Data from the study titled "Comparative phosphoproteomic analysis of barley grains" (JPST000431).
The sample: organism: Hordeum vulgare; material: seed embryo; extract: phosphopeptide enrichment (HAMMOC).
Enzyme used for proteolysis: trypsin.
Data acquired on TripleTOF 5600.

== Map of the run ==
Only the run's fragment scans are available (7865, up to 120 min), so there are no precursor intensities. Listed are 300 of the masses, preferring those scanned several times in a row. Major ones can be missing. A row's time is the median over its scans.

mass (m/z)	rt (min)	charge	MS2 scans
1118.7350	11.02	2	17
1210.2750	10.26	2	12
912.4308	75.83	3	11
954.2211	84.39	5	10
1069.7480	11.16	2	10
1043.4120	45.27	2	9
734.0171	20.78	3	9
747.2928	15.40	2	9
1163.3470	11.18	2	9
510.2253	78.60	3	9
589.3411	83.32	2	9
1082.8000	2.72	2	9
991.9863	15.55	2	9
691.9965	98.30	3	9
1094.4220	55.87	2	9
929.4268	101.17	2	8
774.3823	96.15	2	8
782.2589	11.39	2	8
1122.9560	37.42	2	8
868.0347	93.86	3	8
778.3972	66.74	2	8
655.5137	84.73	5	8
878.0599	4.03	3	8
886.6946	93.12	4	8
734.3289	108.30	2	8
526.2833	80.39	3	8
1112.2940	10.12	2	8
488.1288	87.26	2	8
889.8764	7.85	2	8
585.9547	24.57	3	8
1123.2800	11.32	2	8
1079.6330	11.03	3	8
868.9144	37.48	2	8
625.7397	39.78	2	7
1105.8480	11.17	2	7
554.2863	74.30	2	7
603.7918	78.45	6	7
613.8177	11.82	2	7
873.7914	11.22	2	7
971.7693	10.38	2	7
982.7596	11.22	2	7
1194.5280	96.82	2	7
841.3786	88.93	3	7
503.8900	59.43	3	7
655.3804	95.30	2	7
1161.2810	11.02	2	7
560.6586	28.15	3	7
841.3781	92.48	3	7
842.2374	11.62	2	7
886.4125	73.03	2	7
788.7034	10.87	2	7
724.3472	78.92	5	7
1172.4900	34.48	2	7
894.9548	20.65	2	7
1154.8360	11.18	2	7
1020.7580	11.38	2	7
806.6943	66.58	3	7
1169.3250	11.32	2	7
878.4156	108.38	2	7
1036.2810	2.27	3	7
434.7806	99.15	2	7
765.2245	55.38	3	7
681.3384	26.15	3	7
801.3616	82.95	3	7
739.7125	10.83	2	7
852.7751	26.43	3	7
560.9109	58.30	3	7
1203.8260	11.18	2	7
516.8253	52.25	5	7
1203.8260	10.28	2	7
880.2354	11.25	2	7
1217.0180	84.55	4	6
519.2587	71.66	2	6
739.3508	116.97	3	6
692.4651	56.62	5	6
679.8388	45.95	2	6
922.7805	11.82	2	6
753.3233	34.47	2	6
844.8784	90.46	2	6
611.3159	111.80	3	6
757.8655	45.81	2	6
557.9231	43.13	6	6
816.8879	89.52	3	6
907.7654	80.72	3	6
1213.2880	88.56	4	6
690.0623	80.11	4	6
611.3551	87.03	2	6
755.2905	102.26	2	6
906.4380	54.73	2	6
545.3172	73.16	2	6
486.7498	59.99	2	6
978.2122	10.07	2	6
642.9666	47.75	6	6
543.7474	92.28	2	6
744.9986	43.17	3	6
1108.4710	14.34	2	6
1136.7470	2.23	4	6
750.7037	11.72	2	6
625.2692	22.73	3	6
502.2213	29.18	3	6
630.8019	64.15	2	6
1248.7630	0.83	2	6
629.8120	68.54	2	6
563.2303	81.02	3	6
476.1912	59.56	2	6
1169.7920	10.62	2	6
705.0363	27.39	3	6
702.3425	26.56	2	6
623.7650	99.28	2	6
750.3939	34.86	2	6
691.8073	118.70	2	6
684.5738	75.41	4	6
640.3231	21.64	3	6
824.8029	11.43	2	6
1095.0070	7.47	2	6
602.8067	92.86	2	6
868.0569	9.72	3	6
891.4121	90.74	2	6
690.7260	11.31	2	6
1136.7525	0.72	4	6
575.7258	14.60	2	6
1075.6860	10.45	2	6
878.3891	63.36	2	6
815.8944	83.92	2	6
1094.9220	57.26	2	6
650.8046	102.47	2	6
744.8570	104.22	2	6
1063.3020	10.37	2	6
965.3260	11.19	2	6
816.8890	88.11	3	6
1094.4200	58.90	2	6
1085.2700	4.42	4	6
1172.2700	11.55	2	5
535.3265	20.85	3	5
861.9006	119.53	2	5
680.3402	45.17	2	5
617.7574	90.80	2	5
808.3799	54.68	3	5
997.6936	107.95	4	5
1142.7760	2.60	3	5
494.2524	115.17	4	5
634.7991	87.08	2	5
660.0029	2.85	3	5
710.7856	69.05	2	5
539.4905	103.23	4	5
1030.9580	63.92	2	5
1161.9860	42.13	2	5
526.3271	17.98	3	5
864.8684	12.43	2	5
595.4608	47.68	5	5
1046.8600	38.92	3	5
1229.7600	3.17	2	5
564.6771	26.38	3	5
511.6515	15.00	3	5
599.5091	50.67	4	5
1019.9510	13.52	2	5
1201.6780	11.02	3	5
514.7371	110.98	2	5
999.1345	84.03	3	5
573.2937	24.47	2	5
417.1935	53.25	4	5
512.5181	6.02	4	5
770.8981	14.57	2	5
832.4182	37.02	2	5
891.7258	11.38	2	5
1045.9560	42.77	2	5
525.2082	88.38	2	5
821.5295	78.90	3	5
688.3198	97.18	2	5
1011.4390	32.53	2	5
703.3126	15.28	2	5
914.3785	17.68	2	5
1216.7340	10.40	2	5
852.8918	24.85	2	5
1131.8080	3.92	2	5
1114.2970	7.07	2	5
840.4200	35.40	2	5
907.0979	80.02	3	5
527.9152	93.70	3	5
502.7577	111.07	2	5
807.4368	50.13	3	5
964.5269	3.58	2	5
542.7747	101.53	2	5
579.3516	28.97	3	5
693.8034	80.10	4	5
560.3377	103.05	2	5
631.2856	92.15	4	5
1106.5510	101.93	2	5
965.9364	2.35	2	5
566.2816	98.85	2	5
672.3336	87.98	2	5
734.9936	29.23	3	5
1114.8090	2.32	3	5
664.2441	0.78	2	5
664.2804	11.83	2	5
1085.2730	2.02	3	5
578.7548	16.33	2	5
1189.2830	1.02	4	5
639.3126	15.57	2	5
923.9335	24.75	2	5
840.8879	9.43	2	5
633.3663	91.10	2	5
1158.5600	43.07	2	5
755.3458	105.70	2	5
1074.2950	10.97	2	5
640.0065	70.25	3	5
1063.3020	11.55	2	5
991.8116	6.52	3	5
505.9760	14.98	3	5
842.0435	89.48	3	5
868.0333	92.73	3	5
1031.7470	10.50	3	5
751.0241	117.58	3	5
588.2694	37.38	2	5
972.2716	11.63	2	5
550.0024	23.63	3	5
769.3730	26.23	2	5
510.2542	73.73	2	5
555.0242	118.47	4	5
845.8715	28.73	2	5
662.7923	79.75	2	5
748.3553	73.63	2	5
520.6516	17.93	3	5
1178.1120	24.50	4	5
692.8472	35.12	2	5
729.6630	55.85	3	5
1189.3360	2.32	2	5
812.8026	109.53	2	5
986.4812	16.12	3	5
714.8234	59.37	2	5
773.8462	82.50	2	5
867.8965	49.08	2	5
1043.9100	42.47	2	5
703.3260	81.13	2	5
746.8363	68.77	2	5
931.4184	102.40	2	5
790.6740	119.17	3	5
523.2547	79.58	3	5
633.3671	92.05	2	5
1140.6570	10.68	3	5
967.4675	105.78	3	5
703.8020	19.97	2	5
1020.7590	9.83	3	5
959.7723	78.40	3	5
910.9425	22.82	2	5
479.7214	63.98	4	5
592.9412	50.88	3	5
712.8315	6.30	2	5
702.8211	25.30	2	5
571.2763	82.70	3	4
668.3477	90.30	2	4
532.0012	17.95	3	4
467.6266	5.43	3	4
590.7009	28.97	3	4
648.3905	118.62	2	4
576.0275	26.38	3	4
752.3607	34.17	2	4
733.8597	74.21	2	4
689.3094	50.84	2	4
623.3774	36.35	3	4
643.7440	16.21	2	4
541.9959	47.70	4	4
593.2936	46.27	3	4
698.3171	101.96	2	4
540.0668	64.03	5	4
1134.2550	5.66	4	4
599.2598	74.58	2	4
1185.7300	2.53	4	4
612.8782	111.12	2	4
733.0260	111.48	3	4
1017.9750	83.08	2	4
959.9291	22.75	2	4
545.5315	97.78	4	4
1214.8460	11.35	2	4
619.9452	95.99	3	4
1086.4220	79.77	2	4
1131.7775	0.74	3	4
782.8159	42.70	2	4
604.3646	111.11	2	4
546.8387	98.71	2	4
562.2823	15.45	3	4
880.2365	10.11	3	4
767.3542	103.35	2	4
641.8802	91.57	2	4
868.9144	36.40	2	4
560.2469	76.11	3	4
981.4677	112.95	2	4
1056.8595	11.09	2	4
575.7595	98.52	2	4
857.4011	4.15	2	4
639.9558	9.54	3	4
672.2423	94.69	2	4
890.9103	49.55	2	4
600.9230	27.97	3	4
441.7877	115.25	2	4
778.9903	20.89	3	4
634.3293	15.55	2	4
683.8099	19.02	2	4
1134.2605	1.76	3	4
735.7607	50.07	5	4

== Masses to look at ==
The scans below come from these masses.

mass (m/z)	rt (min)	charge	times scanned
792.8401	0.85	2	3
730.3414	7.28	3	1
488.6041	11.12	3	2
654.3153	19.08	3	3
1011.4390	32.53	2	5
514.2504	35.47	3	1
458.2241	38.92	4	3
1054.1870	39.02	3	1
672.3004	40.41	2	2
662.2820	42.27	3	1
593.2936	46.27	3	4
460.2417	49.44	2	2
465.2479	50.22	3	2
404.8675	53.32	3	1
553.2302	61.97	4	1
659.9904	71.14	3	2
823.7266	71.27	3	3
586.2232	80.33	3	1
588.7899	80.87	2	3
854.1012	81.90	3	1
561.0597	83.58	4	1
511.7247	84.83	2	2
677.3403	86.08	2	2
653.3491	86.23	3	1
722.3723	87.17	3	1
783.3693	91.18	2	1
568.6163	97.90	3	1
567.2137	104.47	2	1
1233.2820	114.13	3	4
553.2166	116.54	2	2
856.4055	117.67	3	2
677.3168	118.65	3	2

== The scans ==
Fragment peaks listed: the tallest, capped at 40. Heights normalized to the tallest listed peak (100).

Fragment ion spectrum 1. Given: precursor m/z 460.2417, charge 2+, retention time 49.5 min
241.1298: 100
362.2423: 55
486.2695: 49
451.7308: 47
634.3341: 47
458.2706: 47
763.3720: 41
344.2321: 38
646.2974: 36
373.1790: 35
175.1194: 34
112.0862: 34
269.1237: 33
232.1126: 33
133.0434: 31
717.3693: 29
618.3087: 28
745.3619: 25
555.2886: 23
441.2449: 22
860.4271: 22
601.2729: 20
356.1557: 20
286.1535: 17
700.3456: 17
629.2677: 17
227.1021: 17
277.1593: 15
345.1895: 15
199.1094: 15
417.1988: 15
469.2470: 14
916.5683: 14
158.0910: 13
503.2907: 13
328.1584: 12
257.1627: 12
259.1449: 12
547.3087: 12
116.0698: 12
Identified fragments: 112.0862 = imm(R-NH3) | 133.0434 = imm(C(cam)) | 158.0910 = y1-NH3 | 175.1194 = y1 | 257.1627 = y2-NH3 | 269.1237 = b2-NH3 | 286.1535 = b2 | 345.1895 = a3 | 356.1557 = b3-NH3 | 373.1790 = b3 | 417.1988 = y3-NH3 | 451.7308 = prec-NH3++ | 458.2706 = a4 | 469.2470 = b4-NH3 | 486.2695 = b4 | 547.3087 = y4 | 629.2677 = b5-NH3 | 634.3341 = y5 | 646.2974 = b5 | 717.3693 = a6 | 745.3619 = b6 | 763.3720 = y6
Suggested sequence: RESLC(cam)VR (99%)

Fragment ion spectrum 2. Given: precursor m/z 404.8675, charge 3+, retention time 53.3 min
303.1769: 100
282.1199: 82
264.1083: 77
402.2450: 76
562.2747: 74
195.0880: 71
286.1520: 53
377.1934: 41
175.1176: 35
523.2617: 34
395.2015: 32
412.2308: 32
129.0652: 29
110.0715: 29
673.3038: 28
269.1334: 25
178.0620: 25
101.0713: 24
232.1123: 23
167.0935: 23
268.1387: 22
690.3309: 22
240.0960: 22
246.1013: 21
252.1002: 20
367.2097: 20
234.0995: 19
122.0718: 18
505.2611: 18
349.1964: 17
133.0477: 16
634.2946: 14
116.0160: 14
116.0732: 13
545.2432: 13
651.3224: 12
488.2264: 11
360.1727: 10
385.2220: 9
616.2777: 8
Identified fragments: 101.0713 = imm(Q) | 110.0715 = imm(H) | 167.0935 = a2 | 175.1176 = y1 | 195.0880 = b2 | 264.1083 = b3-H2O | 282.1199 = b3 | 286.1520 = y2-NH3 | 303.1769 = y2 | 367.2097 = a4 | 377.1934 = b4-H2O | 385.2220 = y3-NH3 | 395.2015 = b4 | 402.2450 = y3 | 505.2611 = b5-H2O | 523.2617 = b5 | 545.2432 = y4-NH3 | 562.2747 = y4 | 634.2946 = b6-NH3 | 651.3224 = b6 | 673.3038 = y5-NH3 | 690.3309 = y5
Suggested sequence: GHSLQQC(cam)VQR (99%)

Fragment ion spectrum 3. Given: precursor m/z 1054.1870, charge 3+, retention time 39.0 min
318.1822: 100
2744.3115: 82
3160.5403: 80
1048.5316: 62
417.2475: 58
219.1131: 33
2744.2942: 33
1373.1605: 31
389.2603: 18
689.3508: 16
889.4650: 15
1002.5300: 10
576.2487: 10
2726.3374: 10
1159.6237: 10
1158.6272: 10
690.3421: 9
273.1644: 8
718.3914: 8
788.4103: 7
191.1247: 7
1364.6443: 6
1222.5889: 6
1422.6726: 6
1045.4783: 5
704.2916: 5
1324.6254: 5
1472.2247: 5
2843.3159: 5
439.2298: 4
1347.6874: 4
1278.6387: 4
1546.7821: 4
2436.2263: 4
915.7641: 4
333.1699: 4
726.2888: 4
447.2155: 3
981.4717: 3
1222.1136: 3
Identified fragments: 219.1131 = b2 | 318.1822 = b3 | 417.2475 = b4 | 447.2155 = y4 | 689.3508 = y6 | 718.3914 = b7 | 788.4103 = y7 | 889.4650 = y8 | 1002.5300 = y9 | 1048.5316 = prec-NH3+++ | 1158.6272 = y11 | 1159.6237 = y11 M+1 | 2726.3374 = y27-H2O | 2744.2942 = y27 | 2843.3159 = y28 | 3160.5403 = prec
Suggested sequence: AFVVPGFTDADGVGYVAQGEGVLTVIENGEK with a sodium ion in place of a proton (+21.982 Da) (unlocalised) (40%)

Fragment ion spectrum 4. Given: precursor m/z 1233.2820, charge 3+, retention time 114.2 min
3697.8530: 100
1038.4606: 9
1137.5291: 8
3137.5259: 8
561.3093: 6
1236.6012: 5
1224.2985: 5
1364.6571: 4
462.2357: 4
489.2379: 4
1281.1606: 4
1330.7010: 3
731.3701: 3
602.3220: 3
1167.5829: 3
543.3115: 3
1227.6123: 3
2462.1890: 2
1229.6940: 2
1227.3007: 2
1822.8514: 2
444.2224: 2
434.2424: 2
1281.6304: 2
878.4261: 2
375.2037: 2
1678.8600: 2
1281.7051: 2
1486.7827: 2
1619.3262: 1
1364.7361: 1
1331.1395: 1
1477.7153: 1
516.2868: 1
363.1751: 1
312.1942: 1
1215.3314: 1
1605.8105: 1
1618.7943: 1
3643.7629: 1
Identified fragments: 375.2037 = y3 | 444.2224 = b5-H2O | 462.2357 = b5 | 489.2379 = y4 | 561.3093 = b6 | 602.3220 = y5 | 731.3701 = y6 | 878.4261 = y7 | 1038.4606 = y8 | 1137.5291 = y9 | 1167.5829 = b24++ | 1227.3007 = prec-H2O+++ | 1227.6123 = prec-NH3+++ | 1236.6012 = y10 | 1281.1606 = b26++ | 1330.7010 = b27++ | 1364.6571 = y11 | 1477.7153 = y12 | 1486.7827 = b15 | 1618.7943 = y30++ | 1822.8514 = y16 | 2462.1890 = b25 | 3137.5259 = y29
Suggested sequence: GSAFVVPPGHPVVEISSSQGSSNLQVVC(cam)FEINAER (90%)

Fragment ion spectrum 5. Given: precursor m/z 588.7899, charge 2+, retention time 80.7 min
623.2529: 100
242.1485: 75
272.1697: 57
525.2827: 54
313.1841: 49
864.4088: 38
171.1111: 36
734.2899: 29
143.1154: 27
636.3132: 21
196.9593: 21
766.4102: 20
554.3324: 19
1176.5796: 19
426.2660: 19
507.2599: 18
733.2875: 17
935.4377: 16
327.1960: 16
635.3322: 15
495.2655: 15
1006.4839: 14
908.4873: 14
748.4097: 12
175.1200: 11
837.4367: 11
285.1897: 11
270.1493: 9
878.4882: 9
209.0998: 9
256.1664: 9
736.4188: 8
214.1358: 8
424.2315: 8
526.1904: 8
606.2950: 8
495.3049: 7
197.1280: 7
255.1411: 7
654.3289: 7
Identified fragments: 143.1154 = a2 | 171.1111 = b2 | 175.1200 = y1 | 242.1485 = b3 | 255.1411 = y2-NH3 | 256.1664 = int(AAI) | 272.1697 = y2 | 285.1897 = a4 | 313.1841 = b4 | 426.2660 = b5 | 525.2827 = y5-H3PO4 | 554.3324 = b6 | 623.2529 = y5 | 734.2899 = y6-NH3 | 766.4102 = y7-H3PO4 | 864.4088 = y7 | 908.4873 = y9-H3PO4 | 935.4377 = y8 | 1006.4839 = y9 | 1176.5796 = prec
Suggested sequence: AVAAIQPSS(ph)PR (90%); or AVAAIQPS(ph)SPR (10%)
The peaks do not settle the modification site.

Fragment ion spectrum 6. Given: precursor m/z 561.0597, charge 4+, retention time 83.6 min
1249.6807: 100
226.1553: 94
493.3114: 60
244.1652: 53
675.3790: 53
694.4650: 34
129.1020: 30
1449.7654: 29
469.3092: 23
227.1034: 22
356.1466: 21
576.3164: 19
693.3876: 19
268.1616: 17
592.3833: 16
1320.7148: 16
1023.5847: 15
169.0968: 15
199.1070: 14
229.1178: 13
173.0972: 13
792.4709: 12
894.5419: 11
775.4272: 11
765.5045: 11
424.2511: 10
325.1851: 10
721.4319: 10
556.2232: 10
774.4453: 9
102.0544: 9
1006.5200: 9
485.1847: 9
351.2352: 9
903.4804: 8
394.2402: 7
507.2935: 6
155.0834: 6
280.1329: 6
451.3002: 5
Identified fragments: 102.0544 = a1 | 129.1020 = y1-H2O | 169.0968 = int(AP) | 199.1070 = int(PE-CO) | 226.1553 = y2-H2O | 227.1034 = int(PE) | 229.1178 = int(VE) | 244.1652 = y2 | 280.1329 = b3-H2O | 356.1466 = int(PEE) | 451.3002 = y4-H2O | 469.3092 = y4 | 485.1847 = int(PEEE) | 493.3114 = int(PKPAV) | 556.2232 = int(PEEEA) | 576.3164 = b6-H2O | 592.3833 = int(PKPAVV) | 675.3790 = b7-H2O | 693.3876 = b7 | 694.4650 = y6 | 765.5045 = y7 | 774.4453 = b8-H2O | 775.4272 = b8-NH3 | 792.4709 = b8 | 894.5419 = y8 | 903.4804 = b9-H2O | 1023.5847 = y9 | 1249.6807 = y11 | 1320.7148 = y12 | 1449.7654 = y13
Suggested sequence: EAPKPAVVEAPEEEAPKPKPK (99%)

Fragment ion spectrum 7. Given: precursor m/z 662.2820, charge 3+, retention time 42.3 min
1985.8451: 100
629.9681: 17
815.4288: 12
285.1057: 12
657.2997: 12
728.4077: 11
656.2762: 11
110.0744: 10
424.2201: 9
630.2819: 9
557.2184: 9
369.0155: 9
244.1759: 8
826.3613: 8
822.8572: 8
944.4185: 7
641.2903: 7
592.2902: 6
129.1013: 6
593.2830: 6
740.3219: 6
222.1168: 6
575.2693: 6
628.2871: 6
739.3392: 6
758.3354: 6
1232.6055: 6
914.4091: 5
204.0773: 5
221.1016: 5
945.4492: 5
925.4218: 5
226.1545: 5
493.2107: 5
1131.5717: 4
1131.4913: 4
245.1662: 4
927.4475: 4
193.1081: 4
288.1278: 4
Identified fragments: 129.1013 = y1-H2O | 221.1016 = b2-CH4SO | 226.1545 = y2-H2O | 285.1057 = b2 | 557.2184 = b5 | 628.2871 = a6 | 656.2762 = b6 | 728.4077 = y7-H3PO4 | 739.3392 = y6 | 815.4288 = y8-H3PO4 | 826.3613 = y7
Suggested sequence: HM(ox)TNGVTGEESSAKES(ph)PK (85%)

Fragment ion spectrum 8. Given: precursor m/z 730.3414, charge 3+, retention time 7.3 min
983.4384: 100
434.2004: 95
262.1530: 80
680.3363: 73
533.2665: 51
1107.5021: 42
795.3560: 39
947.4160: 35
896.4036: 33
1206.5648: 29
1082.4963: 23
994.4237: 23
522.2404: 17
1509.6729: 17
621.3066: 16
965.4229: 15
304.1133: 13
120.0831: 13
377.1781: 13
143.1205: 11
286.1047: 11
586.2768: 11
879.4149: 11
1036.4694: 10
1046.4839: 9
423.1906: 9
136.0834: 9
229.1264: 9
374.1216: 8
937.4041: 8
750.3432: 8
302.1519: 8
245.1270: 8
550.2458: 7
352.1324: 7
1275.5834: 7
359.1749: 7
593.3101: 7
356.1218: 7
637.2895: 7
Identified fragments: 120.0831 = imm(F) | 143.1205 = a2 | 245.1270 = y2-NH3 | 262.1530 = y2 | 286.1047 = int(STD-H2O) | 302.1519 = b3 | 304.1133 = int(STD) | 352.1324 = int(MGY) | 359.1749 = b4 | 374.1216 = int(EED) | 377.1781 = y3 | 434.2004 = y4 | 522.2404 = b5 | 533.2665 = y5 | 593.3101 = a6 | 621.3066 = b6 | 680.3363 = y6 | 750.3432 = b7 | 795.3560 = y7 | 896.4036 = y8 | 965.4229 = y9-H2O | 983.4384 = y9 | 994.4237 = b9 | 1082.4963 = y10 | 1107.5021 = b10 | 1206.5648 = b11 | 1275.5834 = b12-H2O | 1509.6729 = b14
Suggested sequence: GIMGYVEEDLVSTDFVGDSR (99%)

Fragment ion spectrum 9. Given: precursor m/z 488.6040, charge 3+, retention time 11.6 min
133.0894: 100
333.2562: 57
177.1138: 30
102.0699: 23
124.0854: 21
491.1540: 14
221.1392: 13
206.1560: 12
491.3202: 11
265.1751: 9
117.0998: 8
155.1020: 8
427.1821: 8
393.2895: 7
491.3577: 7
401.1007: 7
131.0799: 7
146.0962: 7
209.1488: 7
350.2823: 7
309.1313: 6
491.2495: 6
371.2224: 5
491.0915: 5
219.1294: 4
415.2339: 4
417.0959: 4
Identified fragments: nothing assigned
Suggested sequence: unknown

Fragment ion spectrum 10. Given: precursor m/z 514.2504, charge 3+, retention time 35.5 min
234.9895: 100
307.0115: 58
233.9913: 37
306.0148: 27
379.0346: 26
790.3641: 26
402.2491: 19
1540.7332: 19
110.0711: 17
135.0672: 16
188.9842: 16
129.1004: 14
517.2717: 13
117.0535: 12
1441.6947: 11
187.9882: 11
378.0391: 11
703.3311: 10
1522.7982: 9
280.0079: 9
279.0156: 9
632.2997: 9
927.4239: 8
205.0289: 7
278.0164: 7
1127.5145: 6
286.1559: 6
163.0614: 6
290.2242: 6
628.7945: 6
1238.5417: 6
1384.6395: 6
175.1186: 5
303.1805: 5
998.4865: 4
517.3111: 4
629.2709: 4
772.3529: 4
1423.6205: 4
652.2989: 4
Identified fragments: 110.0711 = imm(H) | 129.1004 = a2 | 175.1186 = y1 | 286.1559 = y2-NH3 | 303.1805 = y2 | 402.2491 = y3 | 517.2717 = y4 | 632.2997 = y5 | 703.3311 = y6 | 772.3529 = y7-H2O | 790.3641 = y7 | 927.4239 = y8 | 1127.5145 = y10 | 1238.5417 = b12 | 1384.6395 = y12 | 1441.6947 = y13 | 1540.7332 = prec
Suggested sequence: VGKEEAHSADDVQR (99%)

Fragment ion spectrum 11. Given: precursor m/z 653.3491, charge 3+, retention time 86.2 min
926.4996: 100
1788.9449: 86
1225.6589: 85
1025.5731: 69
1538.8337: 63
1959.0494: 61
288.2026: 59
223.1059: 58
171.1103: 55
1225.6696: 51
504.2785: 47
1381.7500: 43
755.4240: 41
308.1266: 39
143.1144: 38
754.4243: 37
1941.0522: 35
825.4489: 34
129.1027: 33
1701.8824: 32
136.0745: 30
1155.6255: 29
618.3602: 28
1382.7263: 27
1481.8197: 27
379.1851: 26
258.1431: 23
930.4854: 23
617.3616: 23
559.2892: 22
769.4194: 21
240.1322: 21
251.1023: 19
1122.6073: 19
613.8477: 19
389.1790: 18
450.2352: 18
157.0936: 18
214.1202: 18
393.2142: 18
Identified fragments: 136.0745 = imm(Y) | 171.1103 = b2 | 214.1202 = int(GVG) | 223.1059 = int(SY-CO) | 240.1322 = b3-H2O | 251.1023 = int(SY) | 258.1431 = b3 | 288.2026 = y2 | 308.1266 = int(SYG) | 504.2785 = y4 | 559.2892 = b6-H2O | 617.3616 = y5 | 754.4243 = y6 | 769.4194 = y15++ | 825.4489 = y7 | 926.4996 = y8 | 1025.5731 = y9 | 1225.6589 = y11 | 1381.7500 = y13
Suggested sequence: VASYGVGVAEVTAHISELR (99%)

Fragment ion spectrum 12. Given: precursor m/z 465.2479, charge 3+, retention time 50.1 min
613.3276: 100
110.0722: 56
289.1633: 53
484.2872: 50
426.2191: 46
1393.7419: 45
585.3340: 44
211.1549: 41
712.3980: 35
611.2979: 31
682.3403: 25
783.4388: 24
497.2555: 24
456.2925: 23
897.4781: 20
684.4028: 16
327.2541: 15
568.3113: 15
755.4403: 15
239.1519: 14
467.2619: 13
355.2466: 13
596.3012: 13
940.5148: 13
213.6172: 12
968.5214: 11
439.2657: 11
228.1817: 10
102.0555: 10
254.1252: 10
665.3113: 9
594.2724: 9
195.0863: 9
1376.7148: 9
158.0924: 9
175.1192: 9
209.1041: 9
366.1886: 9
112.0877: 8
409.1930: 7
Identified fragments: 102.0555 = imm(E) | 110.0722 = imm(H) | 112.0877 = imm(R-NH3) | 158.0924 = y1-NH3 | 175.1192 = y1 | 195.0863 = int(HG) | 209.1041 = int(AH) | 213.6172 = y4++ | 228.1817 = a2 | 239.1519 = b2-NH3 | 289.1633 = y3 | 327.2541 = a3 | 355.2466 = b3 | 409.1930 = y4-NH3 | 426.2191 = y4 | 456.2925 = a4 | 467.2619 = b4-NH3 | 484.2872 = b4 | 497.2555 = y5 | 585.3340 = a5 | 594.2724 = y6-NH3 | 596.3012 = b5-NH3 | 611.2979 = y6 | 613.3276 = b5 | 665.3113 = y7-NH3 | 682.3403 = y7 | 684.4028 = a6 | 712.3980 = b6 | 755.4403 = a7 | 783.4388 = b7 | 897.4781 = b8 | 940.5148 = a9 | 968.5214 = b9
Suggested sequence: RVVEEVANAHGGR (99%)

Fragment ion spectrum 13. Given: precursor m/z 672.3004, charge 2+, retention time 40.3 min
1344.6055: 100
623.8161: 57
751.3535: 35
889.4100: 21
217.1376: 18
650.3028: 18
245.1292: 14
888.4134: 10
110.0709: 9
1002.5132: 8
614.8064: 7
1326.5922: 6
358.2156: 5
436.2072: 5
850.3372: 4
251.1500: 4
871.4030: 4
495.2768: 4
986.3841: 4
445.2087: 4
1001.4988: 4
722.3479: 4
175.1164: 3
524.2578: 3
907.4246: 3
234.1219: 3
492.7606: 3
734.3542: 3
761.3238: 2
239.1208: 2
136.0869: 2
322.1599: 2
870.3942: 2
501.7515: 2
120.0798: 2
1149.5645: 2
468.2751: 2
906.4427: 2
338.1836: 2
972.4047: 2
Identified fragments: 110.0709 = imm(H) | 120.0798 = imm(F) | 175.1164 = y1 | 217.1376 = a2 | 245.1292 = b2 | 338.1836 = y2 | 358.2156 = b3 | 495.2768 = b4 | 524.2578 = y3 | 650.3028 = y5-H3PO4 | 722.3479 = b7-H3PO4 | 751.3535 = y6-H3PO4 | 888.4134 = y7-H3PO4 | 986.3841 = y7 | 1001.4988 = y8-H3PO4
Suggested sequence: PFLHTGS(ph)WYR (95%)

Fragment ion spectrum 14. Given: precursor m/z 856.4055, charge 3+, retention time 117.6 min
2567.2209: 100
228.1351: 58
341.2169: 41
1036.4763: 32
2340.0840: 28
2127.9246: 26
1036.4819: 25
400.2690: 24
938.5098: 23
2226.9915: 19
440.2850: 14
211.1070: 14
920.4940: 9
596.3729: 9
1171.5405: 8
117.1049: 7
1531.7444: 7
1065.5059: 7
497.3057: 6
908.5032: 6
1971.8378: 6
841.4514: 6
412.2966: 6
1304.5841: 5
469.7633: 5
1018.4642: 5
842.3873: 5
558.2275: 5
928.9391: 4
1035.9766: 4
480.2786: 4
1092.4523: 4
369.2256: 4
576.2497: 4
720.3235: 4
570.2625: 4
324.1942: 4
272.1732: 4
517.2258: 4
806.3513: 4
Identified fragments: 211.1070 = b2-NH3 | 228.1351 = b2 | 324.1942 = b3-NH3 | 341.2169 = b3 | 400.2690 = y3 | 440.2850 = b4 | 469.7633 = y9-H3PO4++ | 480.2786 = b5-NH3 | 497.3057 = b5 | 576.2497 = y10++ | 596.3729 = b6 | 806.3513 = y16++ | 841.4514 = y8-H3PO4 | 842.3873 = y7 | 938.5098 = b10-H2O | 1018.4642 = y9-H2O | 1036.4819 = y9 | 1531.7444 = b17 | 1971.8378 = y20 | 2127.9246 = y22 | 2226.9915 = y23 | 2340.0840 = y24
Suggested sequence: VQLVGVDSSAAGSASSDPPSSST(ph)PRK (55%); or VQLVGVDSSAAGSASSDPPSSS(ph)TPRK (10%); or VQLVGVDSSAAGSASSDPPS(ph)SSTPRK (10%); or VQLVGVDSSAAGSASSDPPSS(ph)STPRK (10%)
The peaks do not settle the modification site.

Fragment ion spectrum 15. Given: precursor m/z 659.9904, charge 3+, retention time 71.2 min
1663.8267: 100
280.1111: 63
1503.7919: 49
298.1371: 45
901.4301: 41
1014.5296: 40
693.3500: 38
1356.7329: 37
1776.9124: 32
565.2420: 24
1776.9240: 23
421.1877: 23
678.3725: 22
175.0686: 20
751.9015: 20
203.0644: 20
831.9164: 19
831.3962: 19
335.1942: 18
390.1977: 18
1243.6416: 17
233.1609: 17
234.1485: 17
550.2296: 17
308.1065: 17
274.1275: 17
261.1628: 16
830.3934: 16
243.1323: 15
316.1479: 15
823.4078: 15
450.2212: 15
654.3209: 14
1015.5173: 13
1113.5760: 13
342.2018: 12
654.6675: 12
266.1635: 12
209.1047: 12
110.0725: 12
Identified fragments: 110.0725 = imm(H) | 175.0686 = a2 | 203.0644 = b2 | 209.1047 = int(AH) | 234.1485 = y2 | 261.1628 = int(FI) | 266.1635 = int(HK) | 280.1111 = int(C(cam)F-CO) | 298.1371 = b3-H2O | 308.1065 = int(C(cam)F) | 316.1479 = b3 | 335.1942 = y3 | 342.2018 = int(IEV) | 450.2212 = y4 | 565.2420 = y5 | 654.3209 = prec-NH3+++ | 678.3725 = y12++ | 693.3500 = y6 | 751.9015 = y13++ | 823.4078 = y14-NH3++ | 830.3934 = y7 | 831.9164 = y14++ | 901.4301 = y8 | 1014.5296 = y9 | 1113.5760 = y10
Suggested sequence: DSLC(cam)FIEVIAHKDDTSK (99%)

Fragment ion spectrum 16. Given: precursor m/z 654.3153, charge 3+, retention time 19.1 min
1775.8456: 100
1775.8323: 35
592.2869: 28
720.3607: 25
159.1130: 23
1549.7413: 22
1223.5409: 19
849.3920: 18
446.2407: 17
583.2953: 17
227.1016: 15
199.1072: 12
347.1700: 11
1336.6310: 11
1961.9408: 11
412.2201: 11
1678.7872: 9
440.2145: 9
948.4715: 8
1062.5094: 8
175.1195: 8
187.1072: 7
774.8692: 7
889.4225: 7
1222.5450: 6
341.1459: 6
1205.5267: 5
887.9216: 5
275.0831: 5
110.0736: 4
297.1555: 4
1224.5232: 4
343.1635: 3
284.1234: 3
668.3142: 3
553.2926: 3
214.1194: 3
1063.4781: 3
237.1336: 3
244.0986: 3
Identified fragments: 110.0736 = imm(H) | 159.1130 = a2 | 175.1195 = y1 | 187.1072 = b2 | 214.1194 = int(GGV) | 284.1234 = int(PEG) | 341.1459 = int(PEGG) | 343.1635 = int(NVE) | 347.1700 = y3 | 440.2145 = int(PEGGV) | 446.2407 = y4 | 583.2953 = y5 | 592.2869 = y16+++ | 668.3142 = y11++ | 720.3607 = y6 | 774.8692 = y14++ | 849.3920 = y7 | 887.9216 = y16++ | 948.4715 = y8 | 1062.5094 = y9 | 1205.5267 = y10-NH3 | 1222.5450 = y10
Suggested sequence: SVPEGGVIC(cam)NVEHHVGDR (98%)

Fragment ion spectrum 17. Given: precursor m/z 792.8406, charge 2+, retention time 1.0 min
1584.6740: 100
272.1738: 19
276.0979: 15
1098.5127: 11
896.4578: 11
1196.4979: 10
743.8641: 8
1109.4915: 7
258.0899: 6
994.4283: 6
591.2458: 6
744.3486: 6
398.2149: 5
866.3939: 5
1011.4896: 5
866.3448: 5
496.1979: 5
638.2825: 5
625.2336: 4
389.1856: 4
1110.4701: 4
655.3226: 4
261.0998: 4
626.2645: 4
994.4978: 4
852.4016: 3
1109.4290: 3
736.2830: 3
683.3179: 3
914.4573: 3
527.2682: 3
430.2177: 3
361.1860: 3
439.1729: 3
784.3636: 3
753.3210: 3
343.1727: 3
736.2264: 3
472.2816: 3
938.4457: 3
Identified fragments: 258.0899 = b3-H2O | 272.1738 = y2 | 276.0979 = b3 | 389.1856 = b4 | 398.2149 = y4-H3PO4 | 439.1729 = y3 | 496.1979 = y4 | 591.2458 = b6 | 625.2336 = y5 | 655.3226 = y6-H3PO4 | 743.8641 = prec-H3PO4++ | 866.3939 = y7 | 896.4578 = y9-H3PO4 | 994.4283 = y9 | 1011.4896 = y10-H3PO4 | 1098.5127 = y11-H3PO4 | 1196.4979 = y11 | 1584.6740 = prec
Suggested sequence: MGSLSDGALQEGS(ph)PR (99%)

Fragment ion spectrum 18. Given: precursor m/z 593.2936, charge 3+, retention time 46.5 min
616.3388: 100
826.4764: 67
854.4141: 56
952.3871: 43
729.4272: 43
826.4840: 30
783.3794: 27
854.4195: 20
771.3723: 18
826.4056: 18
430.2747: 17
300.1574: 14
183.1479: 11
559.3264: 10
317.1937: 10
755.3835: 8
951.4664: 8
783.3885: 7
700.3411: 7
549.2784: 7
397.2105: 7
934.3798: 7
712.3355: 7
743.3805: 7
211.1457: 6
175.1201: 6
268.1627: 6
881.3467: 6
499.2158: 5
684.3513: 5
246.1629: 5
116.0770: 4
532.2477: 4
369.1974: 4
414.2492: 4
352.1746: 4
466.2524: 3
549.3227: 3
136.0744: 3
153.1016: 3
Identified fragments: 136.0744 = imm(Y) | 175.1201 = y1 | 183.1479 = int(PL-CO) | 211.1457 = int(PL) | 268.1627 = int(PLG) | 300.1574 = y6-NH3++ | 317.1937 = y3 | 397.2105 = int(PLGE) | 430.2747 = y4 | 532.2477 = int(PRDY) | 549.2784 = b5-H3PO4 | 559.3264 = y5 | 616.3388 = y6 | 700.3411 = int(PPRDYA) | 712.3355 = b6-H3PO4 | 729.4272 = y7 | 783.3794 = b7-H3PO4 | 826.4764 = y8 | 854.4141 = b8-H3PO4 | 881.3467 = b7 | 934.3798 = b8-H2O | 951.4664 = b9-H3PO4 | 952.3871 = b8
Suggested sequence: T(ph)PPRDYAAPLGELAAR (99%)

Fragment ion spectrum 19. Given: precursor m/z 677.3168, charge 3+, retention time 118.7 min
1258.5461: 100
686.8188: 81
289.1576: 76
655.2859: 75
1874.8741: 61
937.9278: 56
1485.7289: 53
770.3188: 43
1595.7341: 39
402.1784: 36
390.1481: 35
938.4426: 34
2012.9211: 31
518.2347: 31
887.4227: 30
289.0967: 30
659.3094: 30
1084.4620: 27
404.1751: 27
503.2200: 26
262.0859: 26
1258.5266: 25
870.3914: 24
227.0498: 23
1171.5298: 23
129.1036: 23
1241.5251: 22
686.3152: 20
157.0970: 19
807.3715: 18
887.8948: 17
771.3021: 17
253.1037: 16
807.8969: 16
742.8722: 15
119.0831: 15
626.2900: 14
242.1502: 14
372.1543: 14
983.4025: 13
Identified fragments: 129.1036 = a2 | 157.0970 = b2 | 242.1502 = int(QL) | 262.0859 = int(TC(cam)) | 289.0967 = int(C(cam)Q) | 289.1576 = y3 | 402.1784 = int(C(cam)QL) | 518.2347 = y5 | 655.2859 = y6 | 659.3094 = b6 | 686.3152 = y13++ | 742.8722 = y14++ | 770.3188 = y7 | 1084.4620 = y10 | 1171.5298 = y11 | 1241.5251 = y12-NH3 | 1258.5461 = y12 | 1595.7341 = y15-NH3
Suggested sequence: GVTC(cam)QLISSTNVDHNN(deam)GGR (95%)

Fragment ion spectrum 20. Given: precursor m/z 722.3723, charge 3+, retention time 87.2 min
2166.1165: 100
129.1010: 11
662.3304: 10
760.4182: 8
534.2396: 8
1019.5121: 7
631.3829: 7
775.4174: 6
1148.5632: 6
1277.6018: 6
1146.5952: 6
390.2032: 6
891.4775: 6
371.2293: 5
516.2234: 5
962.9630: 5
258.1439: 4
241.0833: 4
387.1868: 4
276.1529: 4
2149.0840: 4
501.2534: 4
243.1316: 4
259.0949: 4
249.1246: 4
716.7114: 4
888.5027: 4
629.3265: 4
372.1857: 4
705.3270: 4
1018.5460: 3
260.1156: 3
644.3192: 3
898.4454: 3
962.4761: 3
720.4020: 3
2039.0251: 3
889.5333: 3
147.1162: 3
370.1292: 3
Identified fragments: 129.1010 = y1-H2O | 258.1439 = y2-H2O | 276.1529 = y2 | 371.2293 = b3 | 387.1868 = y3-H2O | 390.2032 = int(LEF) | 501.2534 = b8-H2O++ | 516.2234 = y4-H2O | 534.2396 = y4 | 629.3265 = y10-NH3++ | 631.3829 = b5 | 644.3192 = y5-H2O | 662.3304 = y5 | 716.7114 = prec-NH3+++ | 760.4182 = b6 | 775.4174 = y6 | 888.5027 = y7 | 891.4775 = b7 | 962.4761 = y15++ | 1019.5121 = b8 | 1146.5952 = y9 | 1148.5632 = b9 | 1277.6018 = b10
Suggested sequence: KLEFLEMQEELIKEEEK (99%)

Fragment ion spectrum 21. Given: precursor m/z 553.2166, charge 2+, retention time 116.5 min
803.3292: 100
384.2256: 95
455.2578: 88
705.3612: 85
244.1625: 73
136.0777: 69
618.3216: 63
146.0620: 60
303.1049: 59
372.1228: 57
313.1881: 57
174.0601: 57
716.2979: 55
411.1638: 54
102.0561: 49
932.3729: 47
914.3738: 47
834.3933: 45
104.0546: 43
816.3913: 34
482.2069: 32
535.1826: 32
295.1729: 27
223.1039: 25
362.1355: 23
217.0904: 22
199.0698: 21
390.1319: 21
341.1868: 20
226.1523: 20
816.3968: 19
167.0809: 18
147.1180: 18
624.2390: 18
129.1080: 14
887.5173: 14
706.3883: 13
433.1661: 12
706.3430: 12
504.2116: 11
Identified fragments: 102.0561 = imm(E) | 104.0546 = imm(M) | 136.0777 = imm(Y) | 146.0620 = a1 | 174.0601 = b1 | 244.1625 = y2 | 303.1049 = b2 | 313.1881 = y3-H3PO4 | 362.1355 = a3 | 372.1228 = b3-H2O | 384.2256 = y4-H3PO4 | 390.1319 = b3 | 411.1638 = y3 | 455.2578 = y5-H3PO4 | 482.2069 = y4 | 535.1826 = b4-H2O | 618.3216 = y6-H3PO4 | 624.2390 = b5 | 705.3612 = y7-H3PO4 | 716.2979 = y6 | 803.3292 = y7 | 834.3933 = y8-H3PO4 | 914.3738 = y8-H2O | 932.3729 = y8
Suggested sequence: (ac)-MESYAAS(ph)PK (99%)

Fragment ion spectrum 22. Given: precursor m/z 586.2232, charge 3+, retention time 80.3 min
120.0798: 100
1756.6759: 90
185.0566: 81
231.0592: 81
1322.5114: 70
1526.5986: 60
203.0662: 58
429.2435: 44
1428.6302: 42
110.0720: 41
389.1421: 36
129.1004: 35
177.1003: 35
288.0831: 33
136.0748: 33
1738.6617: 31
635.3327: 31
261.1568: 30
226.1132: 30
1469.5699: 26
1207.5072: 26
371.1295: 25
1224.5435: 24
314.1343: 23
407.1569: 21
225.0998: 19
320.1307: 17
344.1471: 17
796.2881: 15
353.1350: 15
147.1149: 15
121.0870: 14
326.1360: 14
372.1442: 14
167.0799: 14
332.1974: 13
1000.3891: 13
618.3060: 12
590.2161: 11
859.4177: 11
Identified fragments: 110.0720 = imm(H) | 120.0798 = imm(F) | 129.1004 = y1-H2O | 136.0748 = imm(Y) | 147.1149 = y1 | 203.0662 = a2 | 225.0998 = int(SH) | 231.0592 = b2 | 261.1568 = y2 | 288.0831 = b3 | 332.1974 = y3 | 407.1569 = int(GFDS) | 429.2435 = y4 | 635.3327 = y6-H3PO4 | 859.4177 = y8-H3PO4 | 1207.5072 = y10 | 1224.5435 = y11-H3PO4 | 1322.5114 = y11 | 1428.6302 = y13-H3PO4 | 1469.5699 = y12 | 1526.5986 = y13
Suggested sequence: DDGFDSYSHHS(ph)PANK (90%); or DDGFDSYS(ph)HHSPANK (5%)
The peaks do not settle the modification site.

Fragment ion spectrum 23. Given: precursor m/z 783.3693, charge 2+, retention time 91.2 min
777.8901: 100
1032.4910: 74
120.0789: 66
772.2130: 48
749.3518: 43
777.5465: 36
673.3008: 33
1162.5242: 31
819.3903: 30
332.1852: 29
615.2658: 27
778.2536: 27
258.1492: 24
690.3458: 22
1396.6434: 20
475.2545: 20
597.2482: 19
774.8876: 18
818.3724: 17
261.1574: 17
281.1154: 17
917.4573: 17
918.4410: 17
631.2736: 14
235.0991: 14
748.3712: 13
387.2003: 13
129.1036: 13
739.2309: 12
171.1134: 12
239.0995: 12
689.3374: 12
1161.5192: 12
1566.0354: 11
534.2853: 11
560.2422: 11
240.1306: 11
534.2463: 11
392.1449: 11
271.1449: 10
Identified fragments: 120.0789 = imm(F) | 129.1036 = y1-H2O | 171.1134 = b2 | 240.1306 = b3-H2O | 258.1492 = b3 | 261.1574 = y2 | 387.2003 = b4-H2O | 392.1449 = int(FED) | 534.2463 = b5 | 631.2736 = b6-H2O | 689.3374 = y6 | 917.4573 = y8 | 1032.4910 = y9 | 1161.5192 = y10
Suggested sequence: GLSFEDVEEDLANK (99%)

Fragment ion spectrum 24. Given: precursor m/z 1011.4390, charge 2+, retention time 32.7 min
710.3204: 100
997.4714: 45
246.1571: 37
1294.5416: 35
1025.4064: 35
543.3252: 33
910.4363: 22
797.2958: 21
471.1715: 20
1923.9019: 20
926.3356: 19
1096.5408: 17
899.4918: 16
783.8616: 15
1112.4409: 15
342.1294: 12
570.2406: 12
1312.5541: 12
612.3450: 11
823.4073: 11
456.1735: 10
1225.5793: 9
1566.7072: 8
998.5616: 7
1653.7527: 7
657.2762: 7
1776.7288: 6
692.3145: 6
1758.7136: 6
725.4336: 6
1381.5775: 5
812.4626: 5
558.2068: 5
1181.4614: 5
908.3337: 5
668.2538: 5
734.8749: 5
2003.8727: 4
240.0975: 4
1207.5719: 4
Identified fragments: 240.0975 = b2 | 246.1571 = y2 | 342.1294 = int(PDE) | 456.1735 = b4 | 471.1715 = int(PDEE) | 543.3252 = y5 | 570.2406 = int(PDEEV) | 612.3450 = y6-H3PO4 | 657.2762 = int(PDEEVS) | 668.2538 = b6 | 692.3145 = y6-H2O | 710.3204 = y6 | 725.4336 = y7-H3PO4 | 734.8749 = y14-H3PO4++ | 783.8616 = y14++ | 797.2958 = b7 | 812.4626 = y8-H3PO4 | 823.4073 = y7 | 899.4918 = y9-H3PO4 | 908.3337 = b8-H2O | 910.4363 = y8 | 926.3356 = b8 | 997.4714 = y9 | 998.5616 = y10-H3PO4 | 1025.4064 = b9 | 1096.5408 = y10 | 1112.4409 = b10 | 1181.4614 = b11-H2O | 1207.5719 = y11-H2O | 1225.5793 = y11 | 1294.5416 = b12-H2O | 1312.5541 = b12 | 1381.5775 = b13-H3PO4 | 1566.7072 = y14 | 1653.7527 = y15 | 1758.7136 = b16-H2O | 1776.7288 = b16
Suggested sequence: (pyro)-QQESPDEEVSSLS(ph)PTVAR (99%)

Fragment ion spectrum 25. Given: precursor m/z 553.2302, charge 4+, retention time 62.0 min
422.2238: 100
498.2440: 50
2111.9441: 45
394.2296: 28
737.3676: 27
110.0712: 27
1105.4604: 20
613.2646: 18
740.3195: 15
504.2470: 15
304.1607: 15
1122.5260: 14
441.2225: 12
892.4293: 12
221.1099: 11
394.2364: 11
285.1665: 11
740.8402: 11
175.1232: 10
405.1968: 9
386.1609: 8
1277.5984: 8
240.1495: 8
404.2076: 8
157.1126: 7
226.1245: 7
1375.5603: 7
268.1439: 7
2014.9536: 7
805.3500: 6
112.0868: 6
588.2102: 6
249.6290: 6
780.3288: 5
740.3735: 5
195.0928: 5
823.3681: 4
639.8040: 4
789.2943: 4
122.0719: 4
Identified fragments: 110.0712 = imm(H) | 112.0868 = imm(R-NH3) | 221.1099 = y3++ | 249.6290 = y4++ | 268.1439 = b2-NH3 | 285.1665 = b2 | 304.1607 = y2 | 394.2296 = a3 | 404.2076 = b3-H2O | 405.1968 = b3-NH3 | 422.2238 = b3 | 441.2225 = y3 | 498.2440 = y4 | 613.2646 = y5 | 737.3676 = b6 | 892.4293 = y8-H3PO4 | 1122.5260 = b9-H3PO4 | 1375.5603 = y11-H3PO4
Suggested sequence: RQHISDC(cam)RS(ph)PS(ph)LDGHER (99%)

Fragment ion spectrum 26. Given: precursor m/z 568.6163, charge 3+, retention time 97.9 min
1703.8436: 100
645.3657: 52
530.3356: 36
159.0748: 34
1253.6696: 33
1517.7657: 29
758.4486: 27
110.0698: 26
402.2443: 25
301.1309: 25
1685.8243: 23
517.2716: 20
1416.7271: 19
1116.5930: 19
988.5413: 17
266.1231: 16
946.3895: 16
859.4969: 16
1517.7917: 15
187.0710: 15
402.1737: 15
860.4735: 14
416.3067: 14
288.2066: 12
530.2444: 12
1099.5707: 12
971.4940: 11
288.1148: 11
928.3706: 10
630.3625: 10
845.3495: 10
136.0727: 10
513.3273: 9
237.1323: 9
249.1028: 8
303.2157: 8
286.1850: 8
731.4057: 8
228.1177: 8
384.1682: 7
Identified fragments: 110.0698 = imm(H) | 159.0748 = a2 | 187.0710 = b2 | 266.1231 = int(HQ) | 286.1850 = y2-NH3 | 288.1148 = b3 | 301.1309 = int(YH) | 303.2157 = y2 | 384.1682 = int(TYH-H2O) | 402.1737 = int(TYH) | 530.2444 = b9++ | 530.3356 = y4 | 645.3657 = y5 | 758.4486 = y6 | 845.3495 = b7 | 859.4969 = y7 | 928.3706 = b8-H2O | 946.3895 = b8 | 988.5413 = y8 | 1099.5707 = y9-NH3 | 1116.5930 = y9 | 1253.6696 = y10 | 1416.7271 = y11 | 1517.7657 = y12
Suggested sequence: DATYHQETLDNLRK (99%)

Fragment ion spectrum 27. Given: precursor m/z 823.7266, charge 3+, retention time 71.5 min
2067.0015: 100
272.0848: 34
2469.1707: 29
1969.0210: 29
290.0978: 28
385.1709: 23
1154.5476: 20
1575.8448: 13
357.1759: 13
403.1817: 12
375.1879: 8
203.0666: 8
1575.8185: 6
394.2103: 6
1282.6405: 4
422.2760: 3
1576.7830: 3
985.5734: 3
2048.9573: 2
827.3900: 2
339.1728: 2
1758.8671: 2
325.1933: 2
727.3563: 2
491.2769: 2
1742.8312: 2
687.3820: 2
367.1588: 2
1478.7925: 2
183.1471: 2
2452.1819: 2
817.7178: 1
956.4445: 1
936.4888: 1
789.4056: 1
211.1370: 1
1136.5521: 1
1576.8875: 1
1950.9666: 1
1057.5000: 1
Identified fragments: 203.0666 = b2 | 272.0848 = b3-H2O | 290.0978 = b3 | 375.1879 = a4 | 385.1709 = b4-H2O | 403.1817 = b4 | 422.2760 = int(PPVK) | 727.3563 = b7 | 817.7178 = prec-H2O+++ | 827.3900 = y6 | 936.4888 = y16-H3PO4++ | 956.4445 = y7 | 1057.5000 = y8 | 1136.5521 = y9-H2O | 1154.5476 = y9 | 1282.6405 = y10 | 1575.8185 = y13 | 1742.8312 = y14 | 1758.8671 = y15-H3PO4 | 1969.0210 = y17-H3PO4 | 2048.9573 = y17-H2O | 2067.0015 = y17 | 2469.1707 = prec
Suggested sequence: SDSIPLNS(ph)PPVKPTEQEFFTR (99%)

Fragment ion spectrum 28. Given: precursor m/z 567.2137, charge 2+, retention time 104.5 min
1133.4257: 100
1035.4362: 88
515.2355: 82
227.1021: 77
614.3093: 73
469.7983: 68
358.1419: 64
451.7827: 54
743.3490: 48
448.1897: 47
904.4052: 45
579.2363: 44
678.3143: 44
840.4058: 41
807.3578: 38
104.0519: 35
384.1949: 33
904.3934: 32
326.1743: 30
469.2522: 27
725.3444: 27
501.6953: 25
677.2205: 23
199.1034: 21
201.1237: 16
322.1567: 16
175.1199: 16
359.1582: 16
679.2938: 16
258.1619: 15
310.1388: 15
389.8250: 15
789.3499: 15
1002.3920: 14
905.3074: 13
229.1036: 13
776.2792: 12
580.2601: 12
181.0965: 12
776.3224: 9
Identified fragments: 104.0519 = imm(M) | 175.1199 = y1 | 229.1036 = b2 | 322.1567 = y2 | 326.1743 = int(PEV) | 358.1419 = b3 | 448.1897 = y4-H3PO4 | 501.6953 = y8++ | 579.2363 = y5-H3PO4 | 677.2205 = y5 | 678.3143 = y6-H3PO4 | 776.2792 = y6 | 807.3578 = y7-H3PO4 | 904.4052 = y8-H3PO4 | 1002.3920 = y8 | 1133.4257 = prec
Suggested sequence: MPEVMGS(ph)M(ox)R (90%); or MPEVM(ox)GS(ph)MR (10%)
The peaks do not settle the modification site.

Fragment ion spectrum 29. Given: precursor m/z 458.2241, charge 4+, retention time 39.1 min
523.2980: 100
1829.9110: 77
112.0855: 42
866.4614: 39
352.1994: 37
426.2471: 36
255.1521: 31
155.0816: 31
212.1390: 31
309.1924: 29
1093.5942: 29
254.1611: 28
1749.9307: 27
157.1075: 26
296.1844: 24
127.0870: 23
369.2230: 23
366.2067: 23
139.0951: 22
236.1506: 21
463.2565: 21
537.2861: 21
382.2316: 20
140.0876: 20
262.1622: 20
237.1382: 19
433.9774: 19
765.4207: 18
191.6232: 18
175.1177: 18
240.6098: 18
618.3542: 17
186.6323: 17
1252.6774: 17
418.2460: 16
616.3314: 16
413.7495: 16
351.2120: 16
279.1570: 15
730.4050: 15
Identified fragments: 112.0855 = imm(R-NH3) | 157.1075 = y1-H2O | 175.1177 = y1 | 236.1506 = b2-H2O | 237.1382 = b2-NH3 | 254.1611 = b2 | 351.2120 = b3
Suggested sequence: RPPPPAS(ph)PTVPLT(ph)PSR (20%); or RPPPPASPTVPLT(ph)PS(ph)R (15%); or RPPPPAS(ph)PT(ph)VPLTPSR (10%); or RPPPPASPT(ph)VPLT(ph)PSR (5%)
The peaks do not settle the modification site.

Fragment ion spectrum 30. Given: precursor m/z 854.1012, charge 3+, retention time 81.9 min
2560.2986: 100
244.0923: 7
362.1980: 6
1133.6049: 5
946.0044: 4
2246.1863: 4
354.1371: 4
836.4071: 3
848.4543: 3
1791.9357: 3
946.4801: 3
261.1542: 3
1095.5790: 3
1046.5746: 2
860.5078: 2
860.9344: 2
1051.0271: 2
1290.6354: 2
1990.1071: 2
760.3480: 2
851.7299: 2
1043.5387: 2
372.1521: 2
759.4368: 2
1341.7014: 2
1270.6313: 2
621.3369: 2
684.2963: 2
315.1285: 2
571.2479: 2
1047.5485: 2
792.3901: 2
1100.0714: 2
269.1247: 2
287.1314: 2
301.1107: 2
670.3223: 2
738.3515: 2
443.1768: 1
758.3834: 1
Identified fragments: 244.0923 = b3 | 261.1542 = y2 | 315.1285 = b4 | 354.1371 = b5-H2O | 362.1980 = y3 | 372.1521 = b5 | 571.2479 = b7 | 670.3223 = b8 | 759.4368 = y7 | 860.9344 = y15++ | 946.0044 = y17++ | 1046.5746 = y9 | 1051.0271 = y19-NH3++ | 1100.0714 = b22++ | 1133.6049 = y10 | 1270.6313 = y11 | 1290.6354 = b14 | 1341.7014 = y12 | 1791.9357 = y16 | 2246.1863 = y21 | 2560.2986 = prec
Suggested sequence: GDAAGAQVVAHELAHSWTGNLITNK (99%)

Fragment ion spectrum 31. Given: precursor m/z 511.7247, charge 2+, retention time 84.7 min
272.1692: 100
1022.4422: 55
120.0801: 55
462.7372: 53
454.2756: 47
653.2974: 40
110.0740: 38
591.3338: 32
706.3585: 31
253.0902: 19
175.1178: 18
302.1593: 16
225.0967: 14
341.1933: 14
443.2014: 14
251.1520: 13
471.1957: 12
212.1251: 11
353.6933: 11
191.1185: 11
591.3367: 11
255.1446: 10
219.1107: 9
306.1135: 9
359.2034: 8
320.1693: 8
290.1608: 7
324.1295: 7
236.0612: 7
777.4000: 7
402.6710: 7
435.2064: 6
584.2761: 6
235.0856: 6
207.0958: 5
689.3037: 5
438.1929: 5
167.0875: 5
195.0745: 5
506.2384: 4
Identified fragments: 120.0801 = imm(F) | 175.1178 = y1 | 191.1185 = a2 | 219.1107 = b2 | 225.0967 = int(DH-CO) | 253.0902 = int(DH) | 255.1446 = y2-NH3 | 272.1692 = y2 | 324.1295 = int(ADH) | 341.1933 = y3-H3PO4 | 402.6710 = y6++ | 438.1929 = y7++ | 443.2014 = a4 | 454.2756 = y4-H3PO4 | 462.7372 = prec-H3PO4++ | 471.1957 = b4 | 584.2761 = b5 | 591.3367 = y5-H3PO4 | 653.2974 = b6-H3PO4 | 689.3037 = y5 | 706.3585 = y6-H3PO4 | 777.4000 = y7-H3PO4 | 1022.4422 = prec
Suggested sequence: FADHIS(ph)PR (99%)

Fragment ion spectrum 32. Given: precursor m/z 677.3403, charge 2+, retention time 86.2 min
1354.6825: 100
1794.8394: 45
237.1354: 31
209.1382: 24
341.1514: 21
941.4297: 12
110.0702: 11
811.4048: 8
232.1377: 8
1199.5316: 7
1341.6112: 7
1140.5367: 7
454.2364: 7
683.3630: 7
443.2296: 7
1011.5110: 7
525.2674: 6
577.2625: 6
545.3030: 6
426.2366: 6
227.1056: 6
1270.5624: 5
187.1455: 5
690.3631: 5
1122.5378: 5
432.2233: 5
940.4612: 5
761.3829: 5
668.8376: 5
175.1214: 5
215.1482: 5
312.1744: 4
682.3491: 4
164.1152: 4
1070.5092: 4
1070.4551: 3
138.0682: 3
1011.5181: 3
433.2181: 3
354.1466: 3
Identified fragments: 110.0702 = imm(H) | 175.1214 = y1 | 187.1455 = a2 | 232.1377 = y2 | 432.2233 = y4 | 525.2674 = b5-H2O | 545.3030 = y5 | 668.8376 = prec-NH3++ | 811.4048 = y7 | 1122.5378 = b10
Suggested sequence: TLEAQEHLAEGR (90%)

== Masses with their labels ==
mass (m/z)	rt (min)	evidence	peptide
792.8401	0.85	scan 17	MGSLSDGALQEGS(ph)PR
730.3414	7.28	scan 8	GIMGYVEEDLVSTDFVGDSR
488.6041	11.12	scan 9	likely an ethoxylated polymer, in a series with steps of C2H4O
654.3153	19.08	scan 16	SVPEGGVIC(cam)NVEHHVGDR
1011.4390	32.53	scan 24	(pyro)-QQESPDEEVSSLS(ph)PTVAR
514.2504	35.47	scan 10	VGKEEAHSADDVQR
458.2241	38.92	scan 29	RPPPPAS(ph)PTVPLT(ph)PSR (only a guess)
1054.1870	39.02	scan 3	AFVVPGFTDADGVGYVAQGEGVLTVIENGEK and a sodium ion in place of a proton (+21.982 Da), position not fixed by the fragments (only a guess)
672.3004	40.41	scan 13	PFLHTGS(ph)WYR
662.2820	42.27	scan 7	HM(ox)TNGVTGEESSAKES(ph)PK
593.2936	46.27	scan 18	T(ph)PPRDYAAPLGELAAR
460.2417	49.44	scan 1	RESLC(cam)VR
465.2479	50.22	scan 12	RVVEEVANAHGGR
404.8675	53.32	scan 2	GHSLQQC(cam)VQR
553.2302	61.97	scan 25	RQHISDC(cam)RS(ph)PS(ph)LDGHER
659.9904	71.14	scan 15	DSLC(cam)FIEVIAHKDDTSK
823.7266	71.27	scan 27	SDSIPLNS(ph)PPVKPTEQEFFTR
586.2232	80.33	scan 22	DDGFDSYSHHS(ph)PANK (site uncertain)
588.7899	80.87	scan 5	AVAAIQPSS(ph)PR (site uncertain)
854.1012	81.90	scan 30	GDAAGAQVVAHELAHSWTGNLITNK
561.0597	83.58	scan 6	EAPKPAVVEAPEEEAPKPKPK
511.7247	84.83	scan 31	FADHIS(ph)PR
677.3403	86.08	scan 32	TLEAQEHLAEGR
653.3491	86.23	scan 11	VASYGVGVAEVTAHISELR
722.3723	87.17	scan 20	KLEFLEMQEELIKEEEK
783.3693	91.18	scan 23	GLSFEDVEEDLANK
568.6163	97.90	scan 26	DATYHQETLDNLRK
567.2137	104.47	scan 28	MPEVMGS(ph)M(ox)R (site uncertain)
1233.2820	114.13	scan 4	GSAFVVPPGHPVVEISSSQGSSNLQVVC(cam)FEINAER
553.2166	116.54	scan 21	(ac)-MESYAAS(ph)PK
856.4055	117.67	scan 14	VQLVGVDSSAAGSASSDPPSSST(ph)PRK (site uncertain)
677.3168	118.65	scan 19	GVTC(cam)QLISSTNVDHNN(deam)GGR